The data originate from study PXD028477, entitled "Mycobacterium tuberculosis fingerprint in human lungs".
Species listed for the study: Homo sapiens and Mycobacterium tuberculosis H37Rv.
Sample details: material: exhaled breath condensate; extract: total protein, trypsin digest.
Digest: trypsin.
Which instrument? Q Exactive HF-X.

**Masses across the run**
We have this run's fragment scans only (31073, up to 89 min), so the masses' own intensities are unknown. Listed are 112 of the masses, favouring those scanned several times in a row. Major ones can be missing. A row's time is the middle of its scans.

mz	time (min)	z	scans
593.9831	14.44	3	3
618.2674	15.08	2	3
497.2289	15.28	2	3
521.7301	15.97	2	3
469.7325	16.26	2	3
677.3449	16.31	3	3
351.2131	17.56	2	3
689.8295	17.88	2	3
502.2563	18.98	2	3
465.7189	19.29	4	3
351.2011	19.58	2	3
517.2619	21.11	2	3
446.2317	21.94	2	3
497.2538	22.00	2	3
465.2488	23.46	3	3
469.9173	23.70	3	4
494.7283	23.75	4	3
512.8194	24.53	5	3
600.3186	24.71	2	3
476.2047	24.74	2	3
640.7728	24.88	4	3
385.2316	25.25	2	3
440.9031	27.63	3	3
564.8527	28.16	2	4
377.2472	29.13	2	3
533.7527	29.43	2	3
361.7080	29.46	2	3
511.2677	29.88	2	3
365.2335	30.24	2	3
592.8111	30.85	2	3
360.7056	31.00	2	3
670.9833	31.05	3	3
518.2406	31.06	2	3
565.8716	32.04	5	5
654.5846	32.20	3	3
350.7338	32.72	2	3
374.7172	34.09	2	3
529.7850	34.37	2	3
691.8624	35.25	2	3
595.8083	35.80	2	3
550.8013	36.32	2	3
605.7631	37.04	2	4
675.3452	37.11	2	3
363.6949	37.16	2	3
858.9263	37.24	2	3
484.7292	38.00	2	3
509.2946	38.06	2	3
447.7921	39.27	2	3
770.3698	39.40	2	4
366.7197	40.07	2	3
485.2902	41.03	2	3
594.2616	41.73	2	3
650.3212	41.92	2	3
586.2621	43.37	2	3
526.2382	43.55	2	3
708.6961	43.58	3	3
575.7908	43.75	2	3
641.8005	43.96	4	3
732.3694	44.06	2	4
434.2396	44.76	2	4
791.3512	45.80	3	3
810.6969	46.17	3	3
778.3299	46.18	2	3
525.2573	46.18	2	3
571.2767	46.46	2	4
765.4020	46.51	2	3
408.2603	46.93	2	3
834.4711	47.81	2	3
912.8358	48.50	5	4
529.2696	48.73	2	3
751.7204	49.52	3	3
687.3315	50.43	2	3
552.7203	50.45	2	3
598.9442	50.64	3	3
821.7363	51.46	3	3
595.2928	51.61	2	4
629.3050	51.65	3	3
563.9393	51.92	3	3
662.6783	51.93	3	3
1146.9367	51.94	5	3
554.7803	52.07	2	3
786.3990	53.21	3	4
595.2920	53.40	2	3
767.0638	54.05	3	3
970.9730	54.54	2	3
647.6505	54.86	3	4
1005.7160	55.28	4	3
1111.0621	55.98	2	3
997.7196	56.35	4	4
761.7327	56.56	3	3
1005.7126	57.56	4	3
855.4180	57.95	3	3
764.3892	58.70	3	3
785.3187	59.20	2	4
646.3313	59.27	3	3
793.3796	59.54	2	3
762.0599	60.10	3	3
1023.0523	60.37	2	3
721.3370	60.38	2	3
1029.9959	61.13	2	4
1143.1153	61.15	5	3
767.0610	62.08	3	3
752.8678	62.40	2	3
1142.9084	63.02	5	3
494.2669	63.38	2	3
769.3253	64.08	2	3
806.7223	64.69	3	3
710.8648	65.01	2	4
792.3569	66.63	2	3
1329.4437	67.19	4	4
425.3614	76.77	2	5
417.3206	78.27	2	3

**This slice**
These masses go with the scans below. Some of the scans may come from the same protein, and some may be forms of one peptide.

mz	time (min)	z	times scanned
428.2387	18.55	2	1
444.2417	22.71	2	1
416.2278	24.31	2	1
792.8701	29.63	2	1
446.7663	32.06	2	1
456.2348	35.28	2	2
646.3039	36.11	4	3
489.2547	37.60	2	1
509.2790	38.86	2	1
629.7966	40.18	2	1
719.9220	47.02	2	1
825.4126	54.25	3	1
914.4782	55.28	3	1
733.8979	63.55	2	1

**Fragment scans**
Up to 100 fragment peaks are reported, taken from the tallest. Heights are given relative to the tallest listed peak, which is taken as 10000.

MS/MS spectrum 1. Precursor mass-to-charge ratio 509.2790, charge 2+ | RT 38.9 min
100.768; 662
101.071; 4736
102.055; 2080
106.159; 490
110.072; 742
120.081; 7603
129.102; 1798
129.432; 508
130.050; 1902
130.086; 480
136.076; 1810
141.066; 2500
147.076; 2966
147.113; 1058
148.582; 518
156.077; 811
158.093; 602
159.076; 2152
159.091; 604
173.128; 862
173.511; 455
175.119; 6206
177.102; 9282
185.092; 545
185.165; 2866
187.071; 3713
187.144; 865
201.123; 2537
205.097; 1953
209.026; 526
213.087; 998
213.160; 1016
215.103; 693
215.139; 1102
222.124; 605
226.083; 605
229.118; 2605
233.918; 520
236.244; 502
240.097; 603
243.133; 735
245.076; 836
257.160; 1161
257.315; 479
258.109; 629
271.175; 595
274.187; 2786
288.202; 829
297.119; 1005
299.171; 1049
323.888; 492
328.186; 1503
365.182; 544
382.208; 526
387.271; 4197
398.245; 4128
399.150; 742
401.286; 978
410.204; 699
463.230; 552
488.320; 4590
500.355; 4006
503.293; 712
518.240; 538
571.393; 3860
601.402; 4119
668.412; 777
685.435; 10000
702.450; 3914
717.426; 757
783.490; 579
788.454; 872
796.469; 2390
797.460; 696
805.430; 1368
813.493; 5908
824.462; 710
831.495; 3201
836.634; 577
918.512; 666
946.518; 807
Sequence: ADETLSLIR
Reliability: fairly high, 90%
Protein: Possible conserved membrane protein (Rv0412c, P96258, Mycobacterium tuberculosis)
Peak annotations:
* 175.119 = y(1)
* 288.202 = y(2)
* 401.286 = y(3)
* 488.320 = y(4)
* 601.402 = y(5)
* 702.450 = y(6)
* 831.495 = y(7)
* 946.518 = y(8)
* 187.071 = b(2)
* 158.093 = y(1)-NH3
* 271.175 = y(2)-NH3
* 399.150 = b(4)-H2O
* 159.076 = a(2)
* 102.055 = Imm-E

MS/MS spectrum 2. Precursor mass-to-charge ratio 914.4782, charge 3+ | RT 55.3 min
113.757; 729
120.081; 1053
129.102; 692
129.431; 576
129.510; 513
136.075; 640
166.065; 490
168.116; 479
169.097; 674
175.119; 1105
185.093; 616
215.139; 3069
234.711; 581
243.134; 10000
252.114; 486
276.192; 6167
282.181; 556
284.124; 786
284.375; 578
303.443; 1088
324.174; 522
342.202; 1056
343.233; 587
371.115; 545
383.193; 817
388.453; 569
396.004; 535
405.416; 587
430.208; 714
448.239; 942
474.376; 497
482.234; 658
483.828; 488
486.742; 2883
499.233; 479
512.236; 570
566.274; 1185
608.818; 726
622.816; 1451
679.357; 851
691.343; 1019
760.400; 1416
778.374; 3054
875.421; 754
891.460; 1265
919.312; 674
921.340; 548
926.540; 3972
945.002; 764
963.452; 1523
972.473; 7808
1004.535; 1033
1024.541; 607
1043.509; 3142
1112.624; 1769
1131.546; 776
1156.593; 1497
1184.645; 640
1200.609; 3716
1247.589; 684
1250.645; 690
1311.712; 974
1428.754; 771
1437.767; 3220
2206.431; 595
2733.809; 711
Sequence: LEVPADVEGVSHAPALLAPDTENAAVR
Reliability: fairly high, 90%
Protein: Probable sulfatase (atsG, Q6MX51, Mycobacterium tuberculosis)
Peak annotations:
* 175.119 = y(1)
* 760.400 = y(7)
* 875.421 = y(8)
* 972.473 = y(9)
* 486.742 = y(9)++
* 1043.509 = y(10)
* 1156.593 = y(11)
* 1437.767 = y(14)
* 945.002 = y(19)++
* 1200.609 = y(24)++
* 243.134 = b(2)
* 342.202 = b(3)
* 215.139 = a(2)
* 169.097 = internal PA
* 282.181 = internal PAL
* 284.124 = internal PAD
* 383.193 = internal VPAD
* 512.236 = internal PADVE

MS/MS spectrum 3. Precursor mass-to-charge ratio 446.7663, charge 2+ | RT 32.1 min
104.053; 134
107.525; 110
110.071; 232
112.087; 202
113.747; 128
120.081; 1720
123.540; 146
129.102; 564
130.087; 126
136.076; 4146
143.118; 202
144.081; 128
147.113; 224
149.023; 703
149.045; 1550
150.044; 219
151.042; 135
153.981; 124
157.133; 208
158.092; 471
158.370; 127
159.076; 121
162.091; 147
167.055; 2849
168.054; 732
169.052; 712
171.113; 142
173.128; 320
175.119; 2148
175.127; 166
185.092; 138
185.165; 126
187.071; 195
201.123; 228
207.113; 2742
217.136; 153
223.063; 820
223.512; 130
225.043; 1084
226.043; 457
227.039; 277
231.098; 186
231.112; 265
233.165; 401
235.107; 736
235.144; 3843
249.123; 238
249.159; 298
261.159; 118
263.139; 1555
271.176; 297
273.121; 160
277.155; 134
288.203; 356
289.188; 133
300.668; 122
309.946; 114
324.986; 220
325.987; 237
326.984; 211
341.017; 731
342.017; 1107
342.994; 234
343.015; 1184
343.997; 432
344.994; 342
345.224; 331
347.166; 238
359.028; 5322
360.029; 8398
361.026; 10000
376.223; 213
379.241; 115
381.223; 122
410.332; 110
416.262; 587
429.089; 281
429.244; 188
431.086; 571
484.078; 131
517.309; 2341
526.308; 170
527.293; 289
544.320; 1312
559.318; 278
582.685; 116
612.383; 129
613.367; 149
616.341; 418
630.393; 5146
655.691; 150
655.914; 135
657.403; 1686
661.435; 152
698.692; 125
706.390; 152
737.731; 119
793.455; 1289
Sequence: VYLATGLR
Reliability: fairly high, 95%
Protein: ADP-ribose pyrophosphatase (Rv1700, I6X235, Mycobacterium tuberculosis)
Peak annotations:
* 175.119 = y(1)
* 288.203 = y(2)
* 345.224 = y(3)
* 517.309 = y(5)
* 630.393 = y(6)
* 793.455 = y(7)
* 263.139 = b(2)
* 376.223 = b(3)
* 158.092 = y(1)-NH3
* 271.176 = y(2)-NH3
* 612.383 = y(6)-H2O
* 613.367 = y(6)-NH3
* 235.144 = a(2)
* 112.087 = Imm-R-NH3
* 136.076 = Imm-Y

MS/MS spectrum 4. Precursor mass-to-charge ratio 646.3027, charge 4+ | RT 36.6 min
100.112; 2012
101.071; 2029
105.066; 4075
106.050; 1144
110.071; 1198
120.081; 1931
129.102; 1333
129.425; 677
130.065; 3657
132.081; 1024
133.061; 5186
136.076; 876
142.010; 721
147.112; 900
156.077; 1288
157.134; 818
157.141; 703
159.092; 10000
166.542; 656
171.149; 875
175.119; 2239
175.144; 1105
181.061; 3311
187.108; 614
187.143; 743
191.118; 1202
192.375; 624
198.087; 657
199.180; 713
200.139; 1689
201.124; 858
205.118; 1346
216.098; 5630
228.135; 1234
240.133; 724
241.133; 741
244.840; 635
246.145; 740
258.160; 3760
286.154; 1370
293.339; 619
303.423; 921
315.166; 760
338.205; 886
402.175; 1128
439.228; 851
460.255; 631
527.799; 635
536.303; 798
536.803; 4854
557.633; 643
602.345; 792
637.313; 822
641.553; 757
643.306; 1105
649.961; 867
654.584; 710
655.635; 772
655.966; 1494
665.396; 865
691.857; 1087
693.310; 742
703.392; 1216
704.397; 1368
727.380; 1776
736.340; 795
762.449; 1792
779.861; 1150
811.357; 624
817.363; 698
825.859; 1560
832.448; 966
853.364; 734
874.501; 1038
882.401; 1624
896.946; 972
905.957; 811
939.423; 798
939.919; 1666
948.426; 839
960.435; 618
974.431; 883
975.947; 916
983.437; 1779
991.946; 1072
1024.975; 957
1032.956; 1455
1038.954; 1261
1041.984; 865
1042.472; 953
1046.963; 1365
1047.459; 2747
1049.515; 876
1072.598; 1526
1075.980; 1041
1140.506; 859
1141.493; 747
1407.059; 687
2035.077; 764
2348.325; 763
Sequence: none found

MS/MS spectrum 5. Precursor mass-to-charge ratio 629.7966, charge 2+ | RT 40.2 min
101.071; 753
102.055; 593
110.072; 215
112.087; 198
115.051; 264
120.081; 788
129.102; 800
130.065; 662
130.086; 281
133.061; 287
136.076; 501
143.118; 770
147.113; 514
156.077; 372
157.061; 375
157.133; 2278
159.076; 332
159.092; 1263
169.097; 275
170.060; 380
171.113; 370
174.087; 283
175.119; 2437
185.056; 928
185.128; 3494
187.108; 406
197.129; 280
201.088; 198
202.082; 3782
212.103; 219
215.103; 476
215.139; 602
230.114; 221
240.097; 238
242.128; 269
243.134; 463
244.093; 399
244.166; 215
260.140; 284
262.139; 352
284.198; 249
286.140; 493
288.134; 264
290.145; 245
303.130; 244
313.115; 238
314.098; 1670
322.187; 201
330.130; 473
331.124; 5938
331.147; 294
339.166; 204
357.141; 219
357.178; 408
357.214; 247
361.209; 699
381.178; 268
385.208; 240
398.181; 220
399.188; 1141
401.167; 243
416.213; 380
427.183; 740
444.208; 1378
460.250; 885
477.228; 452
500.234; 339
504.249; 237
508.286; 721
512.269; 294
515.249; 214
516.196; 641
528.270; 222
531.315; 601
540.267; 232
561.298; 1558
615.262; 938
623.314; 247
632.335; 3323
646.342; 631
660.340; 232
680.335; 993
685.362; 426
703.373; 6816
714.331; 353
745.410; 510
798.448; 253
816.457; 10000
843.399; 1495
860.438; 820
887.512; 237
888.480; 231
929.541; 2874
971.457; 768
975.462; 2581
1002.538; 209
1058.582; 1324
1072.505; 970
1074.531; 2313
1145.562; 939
Sequence: WTQYGDSVFR
Reliability: fairly high, 90%
Protein: Proline--tRNA ligase (proS, P9WFT9, Mycobacterium tuberculosis)
Peak annotations:
* 175.119 = y(1)
* 322.187 = y(2)
* 508.286 = y(4)
* 623.314 = y(5)
* 680.335 = y(6)
* 843.399 = y(7)
* 971.457 = y(8)
* 1072.505 = y(9)
* 288.134 = b(2)
* 477.228 = y(8)-H2O++
* 398.181 = b(3)-H2O
* 260.140 = a(2)
* 101.071 = Imm-Q
* 112.087 = Imm-R-NH3
* 120.081 = Imm-F
* 136.076 = Imm-Y
* 159.092 = Imm-W
Probable second peptide in the scan: SNEILAATGIDR, charge 2, m/z 630.33; its peaks: b(2) 202.082, y(2) 290.145, b(3) 331.124, b(4) 444.208, y(4) 460.250, y(5) 561.298, y(6) 632.335, y(7) 703.373, y(8) 816.457, y(9) 929.541, y(10) 1058.582

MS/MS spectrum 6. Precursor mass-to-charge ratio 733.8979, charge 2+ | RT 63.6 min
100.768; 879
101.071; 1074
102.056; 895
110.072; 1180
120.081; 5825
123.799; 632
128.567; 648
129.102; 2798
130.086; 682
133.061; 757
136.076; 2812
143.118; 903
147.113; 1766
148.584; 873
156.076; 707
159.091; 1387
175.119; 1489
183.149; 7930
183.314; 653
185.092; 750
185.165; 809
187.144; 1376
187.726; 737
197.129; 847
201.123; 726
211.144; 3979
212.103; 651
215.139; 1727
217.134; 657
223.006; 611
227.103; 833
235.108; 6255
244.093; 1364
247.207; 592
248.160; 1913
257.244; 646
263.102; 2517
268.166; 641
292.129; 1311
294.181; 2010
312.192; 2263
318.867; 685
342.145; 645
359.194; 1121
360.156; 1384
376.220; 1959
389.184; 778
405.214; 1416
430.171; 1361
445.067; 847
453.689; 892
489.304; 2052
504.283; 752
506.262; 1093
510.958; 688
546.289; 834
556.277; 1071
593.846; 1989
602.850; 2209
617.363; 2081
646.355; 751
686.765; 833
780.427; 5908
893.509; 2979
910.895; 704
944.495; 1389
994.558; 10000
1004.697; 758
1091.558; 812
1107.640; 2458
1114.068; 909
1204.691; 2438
Sequence: DFPLTLYQIQTK
Reliability: high, 99%
Protein: Proline--tRNA ligase (proS, P9WFT9, Mycobacterium tuberculosis)
Peak annotations:
* 147.113 = y(1)
* 248.160 = y(2)
* 376.220 = y(3)
* 489.304 = y(4)
* 617.363 = y(5)
* 780.427 = y(6)
* 893.509 = y(7)
* 994.558 = y(8)
* 1107.640 = y(9)
* 1204.691 = y(10)
* 602.850 = y(10)++
* 263.102 = b(2)
* 360.156 = b(3)
* 129.102 = y(1)-H2O
* 130.086 = y(1)-NH3
* 359.194 = y(3)-NH3
* 593.846 = y(10)-H2O++
* 342.145 = b(3)-H2O
* 556.277 = b(5)-H2O
* 235.108 = a(2)
* 183.149 = internal PL-CO
* 187.144 = internal LT-CO
* 197.129 = internal LT-H2O
* 211.144 = internal PL
* 215.139 = internal LT
* 292.129 = internal YQ
* 294.181 = internal PLT-H2O
* 312.192 = internal PLT
* 405.214 = internal LYQ
* 506.262 = internal TLYQ
* 101.071 = Imm-Q
* 120.081 = Imm-F
* 136.076 = Imm-Y

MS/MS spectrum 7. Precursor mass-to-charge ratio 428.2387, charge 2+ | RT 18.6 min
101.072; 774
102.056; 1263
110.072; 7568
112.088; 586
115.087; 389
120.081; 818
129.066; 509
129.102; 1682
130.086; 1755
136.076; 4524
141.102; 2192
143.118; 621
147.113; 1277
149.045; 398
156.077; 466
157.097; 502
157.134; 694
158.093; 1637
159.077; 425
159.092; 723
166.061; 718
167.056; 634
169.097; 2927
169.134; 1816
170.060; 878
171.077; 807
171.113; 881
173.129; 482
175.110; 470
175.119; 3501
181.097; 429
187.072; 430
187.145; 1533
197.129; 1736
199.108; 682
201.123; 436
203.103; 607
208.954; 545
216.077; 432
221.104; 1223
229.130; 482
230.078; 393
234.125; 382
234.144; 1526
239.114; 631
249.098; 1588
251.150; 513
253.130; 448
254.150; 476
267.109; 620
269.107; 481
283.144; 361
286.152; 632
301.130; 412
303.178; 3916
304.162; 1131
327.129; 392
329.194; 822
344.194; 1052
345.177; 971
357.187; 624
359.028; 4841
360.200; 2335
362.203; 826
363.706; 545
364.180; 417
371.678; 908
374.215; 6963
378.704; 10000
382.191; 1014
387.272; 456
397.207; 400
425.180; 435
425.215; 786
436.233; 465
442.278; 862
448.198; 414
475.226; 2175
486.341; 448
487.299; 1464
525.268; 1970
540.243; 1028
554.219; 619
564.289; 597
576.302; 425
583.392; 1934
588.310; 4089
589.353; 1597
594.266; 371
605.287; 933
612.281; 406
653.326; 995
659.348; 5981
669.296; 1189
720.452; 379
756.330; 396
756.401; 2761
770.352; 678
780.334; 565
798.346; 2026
Sequence: VPALDGQR
Reliability: high, 99%
Protein: Probable sulfatase (atsG, Q6MX51, Mycobacterium tuberculosis)
Peak annotations:
* 175.119 = y(1)
* 303.178 = y(2)
* 360.200 = y(3)
* 475.226 = y(4)
* 588.310 = y(5)
* 659.348 = y(6)
* 756.401 = y(7)
* 378.704 = y(7)++
* 197.129 = b(2)
* 158.093 = y(1)-NH3
* 286.152 = y(2)-NH3
* 169.134 = a(2)
* 397.207 = internal PALD
* 101.072 = Imm-Q
* 112.088 = Imm-R-NH3
Probable second peptide in the scan: LMHTEGEIAGAR, charge 3, m/z 428.88; its peaks: y(4) 374.215, b(3) 382.191, y(5) 487.299, b(5) 612.281, b(7) 798.346

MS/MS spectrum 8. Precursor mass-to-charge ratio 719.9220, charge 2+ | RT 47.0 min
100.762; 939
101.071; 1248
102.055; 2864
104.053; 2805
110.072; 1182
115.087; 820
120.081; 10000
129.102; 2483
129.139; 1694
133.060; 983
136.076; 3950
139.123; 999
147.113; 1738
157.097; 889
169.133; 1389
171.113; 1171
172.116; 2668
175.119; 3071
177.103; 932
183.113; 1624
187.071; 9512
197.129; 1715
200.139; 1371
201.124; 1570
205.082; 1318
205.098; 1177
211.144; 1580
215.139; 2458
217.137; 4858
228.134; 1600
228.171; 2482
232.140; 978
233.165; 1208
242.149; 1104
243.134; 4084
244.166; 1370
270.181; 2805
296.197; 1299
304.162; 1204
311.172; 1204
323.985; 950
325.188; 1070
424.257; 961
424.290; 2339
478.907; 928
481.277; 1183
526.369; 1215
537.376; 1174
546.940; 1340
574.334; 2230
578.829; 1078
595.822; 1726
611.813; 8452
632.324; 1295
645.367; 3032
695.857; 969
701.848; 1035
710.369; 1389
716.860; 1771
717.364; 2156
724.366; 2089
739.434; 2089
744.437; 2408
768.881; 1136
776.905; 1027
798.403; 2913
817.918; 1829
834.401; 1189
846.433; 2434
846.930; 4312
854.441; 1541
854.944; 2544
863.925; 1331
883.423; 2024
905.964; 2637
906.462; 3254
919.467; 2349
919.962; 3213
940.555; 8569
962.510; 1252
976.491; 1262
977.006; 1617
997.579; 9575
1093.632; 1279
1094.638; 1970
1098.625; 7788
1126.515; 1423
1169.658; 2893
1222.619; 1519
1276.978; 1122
Sequence: VGLATGPVVAGVVGSR
Reliability: high, 99%
Protein: Adenylate cyclase (cya, P9WQ35, Mycobacterium tuberculosis)
Peak annotations:
* 175.119 = y(1)
* 574.334 = y(6)
* 645.367 = y(7)
* 744.437 = y(8)
* 940.555 = y(10)
* 997.579 = y(11)
* 1098.625 = y(12)
* 1169.658 = y(13)
* 157.097 = b(2)
* 270.181 = b(3)
* 424.257 = b(5)-H2O
* 481.277 = b(6)-H2O
* 129.102 = a(2)
* 228.134 = internal VAG
* 242.149 = internal GLA
* 296.197 = internal PVV

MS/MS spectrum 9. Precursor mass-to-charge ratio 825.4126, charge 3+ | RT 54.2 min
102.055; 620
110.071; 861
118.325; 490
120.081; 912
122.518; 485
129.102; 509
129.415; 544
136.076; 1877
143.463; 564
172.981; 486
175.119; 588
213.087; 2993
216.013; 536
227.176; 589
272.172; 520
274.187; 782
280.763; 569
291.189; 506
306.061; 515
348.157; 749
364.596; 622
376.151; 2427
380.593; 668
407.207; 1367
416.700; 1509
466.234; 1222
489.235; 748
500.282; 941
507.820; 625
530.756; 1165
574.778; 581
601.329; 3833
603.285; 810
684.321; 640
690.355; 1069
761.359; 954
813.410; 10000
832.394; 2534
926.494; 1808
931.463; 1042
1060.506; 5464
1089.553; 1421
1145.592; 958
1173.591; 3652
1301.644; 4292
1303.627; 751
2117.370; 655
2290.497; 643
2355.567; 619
Sequence: YRPADSAAVELPDYLPDTPEVR
Reliability: high, 99%
Protein: Probable sulfatase (atsG, Q6MX51, Mycobacterium tuberculosis)
Peak annotations:
* 175.119 = y(1)
* 274.187 = y(2)
* 500.282 = y(4)
* 601.329 = y(5)
* 813.410 = y(7)
* 407.207 = y(7)++
* 926.494 = y(8)
* 1089.553 = y(9)
* 1301.644 = y(11)
* 603.285 = b(5)
* 761.359 = b(7)
* 832.394 = b(8)
* 416.700 = b(8)++
* 931.463 = b(9)
* 466.234 = b(9)++
* 1060.506 = b(10)
* 530.756 = b(10)++
* 1173.591 = b(11)
* 1145.592 = a(11)
* 213.087 = internal PD
* 376.151 = internal PDY
* 489.235 = internal LPDY
* 102.055 = Imm-E
* 136.076 = Imm-Y

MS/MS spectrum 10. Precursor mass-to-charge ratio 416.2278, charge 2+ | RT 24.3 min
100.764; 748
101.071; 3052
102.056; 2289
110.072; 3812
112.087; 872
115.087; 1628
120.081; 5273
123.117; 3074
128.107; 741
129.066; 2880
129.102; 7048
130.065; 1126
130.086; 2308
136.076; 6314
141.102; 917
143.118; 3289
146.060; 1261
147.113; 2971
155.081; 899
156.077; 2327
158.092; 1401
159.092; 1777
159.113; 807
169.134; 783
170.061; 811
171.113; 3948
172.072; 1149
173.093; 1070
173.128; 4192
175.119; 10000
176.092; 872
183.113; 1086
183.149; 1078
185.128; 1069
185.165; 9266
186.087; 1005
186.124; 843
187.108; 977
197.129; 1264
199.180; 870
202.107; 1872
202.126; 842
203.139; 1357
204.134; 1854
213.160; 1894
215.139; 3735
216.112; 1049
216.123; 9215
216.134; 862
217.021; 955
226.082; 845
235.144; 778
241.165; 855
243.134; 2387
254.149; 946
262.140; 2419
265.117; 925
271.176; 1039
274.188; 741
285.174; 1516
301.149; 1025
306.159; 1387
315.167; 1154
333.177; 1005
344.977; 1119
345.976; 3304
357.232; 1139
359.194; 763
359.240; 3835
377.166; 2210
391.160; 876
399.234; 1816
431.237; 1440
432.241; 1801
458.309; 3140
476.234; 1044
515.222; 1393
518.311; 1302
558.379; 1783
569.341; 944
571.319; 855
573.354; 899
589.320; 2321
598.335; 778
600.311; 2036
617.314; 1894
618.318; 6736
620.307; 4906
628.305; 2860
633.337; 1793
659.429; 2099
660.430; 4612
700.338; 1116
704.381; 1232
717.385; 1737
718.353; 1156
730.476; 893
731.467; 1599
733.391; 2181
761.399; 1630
Sequence: LELVDDK
Reliability: fairly high, 90%
Protein: Threonine--tRNA ligase (thrS, P9WFT5, Mycobacterium tuberculosis)
Peak annotations:
* 147.113 = y(1)
* 262.140 = y(2)
* 377.166 = y(3)
* 476.234 = y(4)
* 589.320 = y(5)
* 243.134 = b(2)
* 129.102 = y(1)-H2O
* 130.086 = y(1)-NH3
* 215.139 = a(2)
* 102.056 = Imm-E

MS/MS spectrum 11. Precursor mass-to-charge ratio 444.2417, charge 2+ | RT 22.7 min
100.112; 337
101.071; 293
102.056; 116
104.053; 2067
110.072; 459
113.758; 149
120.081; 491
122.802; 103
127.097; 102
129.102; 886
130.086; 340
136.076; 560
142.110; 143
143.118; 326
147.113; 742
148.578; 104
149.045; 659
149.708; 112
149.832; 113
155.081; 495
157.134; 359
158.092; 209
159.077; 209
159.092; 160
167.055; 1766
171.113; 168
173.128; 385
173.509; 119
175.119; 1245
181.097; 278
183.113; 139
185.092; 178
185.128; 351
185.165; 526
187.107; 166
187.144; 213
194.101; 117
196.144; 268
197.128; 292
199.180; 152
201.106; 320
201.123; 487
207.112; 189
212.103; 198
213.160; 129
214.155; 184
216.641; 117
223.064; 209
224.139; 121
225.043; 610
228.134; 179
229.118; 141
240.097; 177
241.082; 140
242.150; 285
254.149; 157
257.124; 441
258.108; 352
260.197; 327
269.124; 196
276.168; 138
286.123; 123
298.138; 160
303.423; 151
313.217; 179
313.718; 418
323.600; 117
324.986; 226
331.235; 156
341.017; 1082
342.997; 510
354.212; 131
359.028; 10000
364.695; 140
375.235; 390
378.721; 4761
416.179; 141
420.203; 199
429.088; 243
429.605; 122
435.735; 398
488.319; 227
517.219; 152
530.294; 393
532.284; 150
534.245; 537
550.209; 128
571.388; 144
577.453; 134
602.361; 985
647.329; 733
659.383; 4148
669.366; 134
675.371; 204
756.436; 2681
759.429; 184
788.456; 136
Sequence: MPGGGIVTR
Reliability: high, 99%
Protein: ADP-ribose pyrophosphatase (Rv1700, I6X235, Mycobacterium tuberculosis)
Peak annotations:
* 175.119 = y(1)
* 276.168 = y(2)
* 375.235 = y(3)
* 488.319 = y(4)
* 602.361 = y(6)
* 659.383 = y(7)
* 756.436 = y(8)
* 378.721 = y(8)++
* 286.123 = b(3)
* 158.092 = y(1)-NH3
* 201.106 = a(2)
* 212.103 = internal PGG
* 228.134 = internal GGI
* 269.124 = internal PGGG
* 104.053 = Imm-M

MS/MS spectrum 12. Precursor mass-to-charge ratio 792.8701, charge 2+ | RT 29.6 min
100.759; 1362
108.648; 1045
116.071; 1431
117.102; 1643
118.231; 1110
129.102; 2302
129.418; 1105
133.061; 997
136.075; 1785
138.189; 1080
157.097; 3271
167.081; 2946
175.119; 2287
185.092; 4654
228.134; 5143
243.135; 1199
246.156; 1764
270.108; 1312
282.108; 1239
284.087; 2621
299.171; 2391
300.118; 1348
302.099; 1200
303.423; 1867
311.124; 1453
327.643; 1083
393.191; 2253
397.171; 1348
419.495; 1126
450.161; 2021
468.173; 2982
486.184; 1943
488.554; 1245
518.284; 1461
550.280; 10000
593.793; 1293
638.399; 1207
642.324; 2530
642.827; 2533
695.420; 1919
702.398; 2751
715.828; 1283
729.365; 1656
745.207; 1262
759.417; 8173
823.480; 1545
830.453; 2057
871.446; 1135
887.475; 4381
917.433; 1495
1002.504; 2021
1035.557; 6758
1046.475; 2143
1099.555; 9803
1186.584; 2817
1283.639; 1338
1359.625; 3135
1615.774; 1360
Sequence: EGDPSPDGAGPLVM[+15.9949]AR
Reliability: high, 99%
Protein: Proline--tRNA ligase (proS, P9WFT9, Mycobacterium tuberculosis)
Peak annotations:
* 175.119 = y(1)
* 246.156 = y(2)
* 393.191 = y(3)
* 702.398 = y(6)
* 759.417 = y(7)
* 830.453 = y(8)
* 887.475 = y(9)
* 1002.504 = y(10)
* 1099.555 = y(11)
* 550.280 = y(11)++
* 1186.584 = y(12)
* 593.793 = y(12)++
* 1283.639 = y(13)
* 642.324 = y(13)++
* 302.099 = b(3)
* 486.184 = b(5)
* 638.399 = y(6)-CH4SO
* 695.420 = y(7)-CH4SO
* 823.480 = y(9)-CH4SO
* 1035.557 = y(11)-CH4SO
* 518.284 = y(11)-CH4SO++
* 284.087 = b(3)-H2O
* 468.173 = b(5)-H2O
* 157.097 = internal PS-CO
* 167.081 = internal PS-H2O
* 185.092 = internal PS
* 270.108 = internal GDP
* 282.108 = internal DPS-H2O
* 300.118 = internal DPS
* 397.171 = internal DPSP
* 642.827 = y(13)++ M+1

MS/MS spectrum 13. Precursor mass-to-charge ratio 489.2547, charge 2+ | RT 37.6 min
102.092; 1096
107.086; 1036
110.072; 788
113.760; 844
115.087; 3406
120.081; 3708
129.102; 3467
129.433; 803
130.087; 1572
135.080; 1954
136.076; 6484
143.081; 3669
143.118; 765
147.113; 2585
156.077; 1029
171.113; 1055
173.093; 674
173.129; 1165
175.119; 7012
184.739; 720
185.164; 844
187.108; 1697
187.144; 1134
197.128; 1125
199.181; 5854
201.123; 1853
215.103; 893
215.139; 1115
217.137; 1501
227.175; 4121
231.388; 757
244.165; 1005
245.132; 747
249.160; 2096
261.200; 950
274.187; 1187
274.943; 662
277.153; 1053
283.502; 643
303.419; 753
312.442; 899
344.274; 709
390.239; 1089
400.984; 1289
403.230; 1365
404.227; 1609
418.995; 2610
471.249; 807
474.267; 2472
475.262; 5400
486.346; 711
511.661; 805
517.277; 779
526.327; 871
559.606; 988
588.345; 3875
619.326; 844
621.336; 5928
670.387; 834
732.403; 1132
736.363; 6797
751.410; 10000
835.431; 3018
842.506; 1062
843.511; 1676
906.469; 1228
Sequence: AAVDFALDR
Reliability: high, 99%
Protein: UTP--glucose-1-phosphate uridylyltransferase (galU, O05576, Mycobacterium tuberculosis)
Peak annotations:
* 175.119 = y(1)
* 403.230 = y(3)
* 474.267 = y(4)
* 621.336 = y(5)
* 736.363 = y(6)
* 835.431 = y(7)
* 906.469 = y(8)
* 143.081 = b(2)
* 115.087 = a(2)
* 120.081 = Imm-F

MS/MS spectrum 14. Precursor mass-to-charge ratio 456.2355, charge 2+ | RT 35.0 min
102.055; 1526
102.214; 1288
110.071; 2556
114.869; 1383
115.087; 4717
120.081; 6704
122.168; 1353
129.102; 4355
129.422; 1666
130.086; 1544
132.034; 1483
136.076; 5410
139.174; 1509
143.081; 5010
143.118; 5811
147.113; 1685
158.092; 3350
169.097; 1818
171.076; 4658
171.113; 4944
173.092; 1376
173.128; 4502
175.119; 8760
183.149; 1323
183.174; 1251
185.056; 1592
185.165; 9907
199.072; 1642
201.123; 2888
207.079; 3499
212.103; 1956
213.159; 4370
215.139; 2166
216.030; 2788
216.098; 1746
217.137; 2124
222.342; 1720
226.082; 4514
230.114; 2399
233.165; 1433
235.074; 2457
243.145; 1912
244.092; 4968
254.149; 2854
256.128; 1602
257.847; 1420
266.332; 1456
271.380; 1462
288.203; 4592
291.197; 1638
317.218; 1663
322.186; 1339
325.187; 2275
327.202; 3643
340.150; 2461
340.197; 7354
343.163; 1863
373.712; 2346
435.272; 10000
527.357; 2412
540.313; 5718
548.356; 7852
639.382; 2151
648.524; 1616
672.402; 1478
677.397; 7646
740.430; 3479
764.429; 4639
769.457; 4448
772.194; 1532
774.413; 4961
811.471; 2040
Sequence: M[+15.9949]SELFLR
Reliability: high, 99%
Protein: Proline--tRNA ligase (proS, P9WFT9, Mycobacterium tuberculosis)
Peak annotations:
* 175.119 = y(1)
* 288.203 = y(2)
* 435.272 = y(3)
* 548.356 = y(4)
* 677.397 = y(5)
* 764.429 = y(6)
* 235.074 = b(2)
* 158.092 = y(1)-NH3
* 373.712 = y(6)-H2O++
* 171.076 = b(2)-CH4SO
* 207.079 = a(2)
* 102.055 = Imm-E
* 120.081 = Imm-F

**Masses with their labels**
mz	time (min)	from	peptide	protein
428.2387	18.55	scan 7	VPALDGQR	atsG
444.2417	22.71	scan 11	MPGGGIVTR	Rv1700
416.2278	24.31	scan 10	LELVDDK	thrS
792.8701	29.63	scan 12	EGDPSPDGAGPLVM[+15.9949]AR	proS
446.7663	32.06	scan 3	VYLATGLR	Rv1700
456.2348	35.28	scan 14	M[+15.9949]SELFLR	proS
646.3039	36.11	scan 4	unassigned	-
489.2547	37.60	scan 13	AAVDFALDR	galU
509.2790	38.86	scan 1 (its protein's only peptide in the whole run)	ADETLSLIR	Possible conserved membrane protein (P96258) (rests on one peptide)
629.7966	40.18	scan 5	WTQYGDSVFR	proS
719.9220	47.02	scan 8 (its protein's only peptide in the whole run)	VGLATGPVVAGVVGSR	cya (rests on one peptide)
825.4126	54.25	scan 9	YRPADSAAVELPDYLPDTPEVR	atsG
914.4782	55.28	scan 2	LEVPADVEGVSHAPALLAPDTENAAVR	atsG
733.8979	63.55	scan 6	DFPLTLYQIQTK	proS

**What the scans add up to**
- Scans 2, 7 and 9: 3 peptides of Probable sulfatase (atsG, Q6MX51, Mycobacterium tuberculosis). These scans cover residues 146-153, 172-193 and 288-314 of its 465 residues.
- Scans 3 and 11: 2 peptides of ADP-ribose pyrophosphatase (Rv1700, I6X235, Mycobacterium tuberculosis). These scans cover residues 29-37 and 124-131 of its 207 residues.
- Scans 5, 6, 12 and 14: 4 peptides of Proline--tRNA ligase (proS, P9WFT9, Mycobacterium tuberculosis). These scans cover residues 5-11, 88-97, 129-140 and 404-419 of its 582 residues.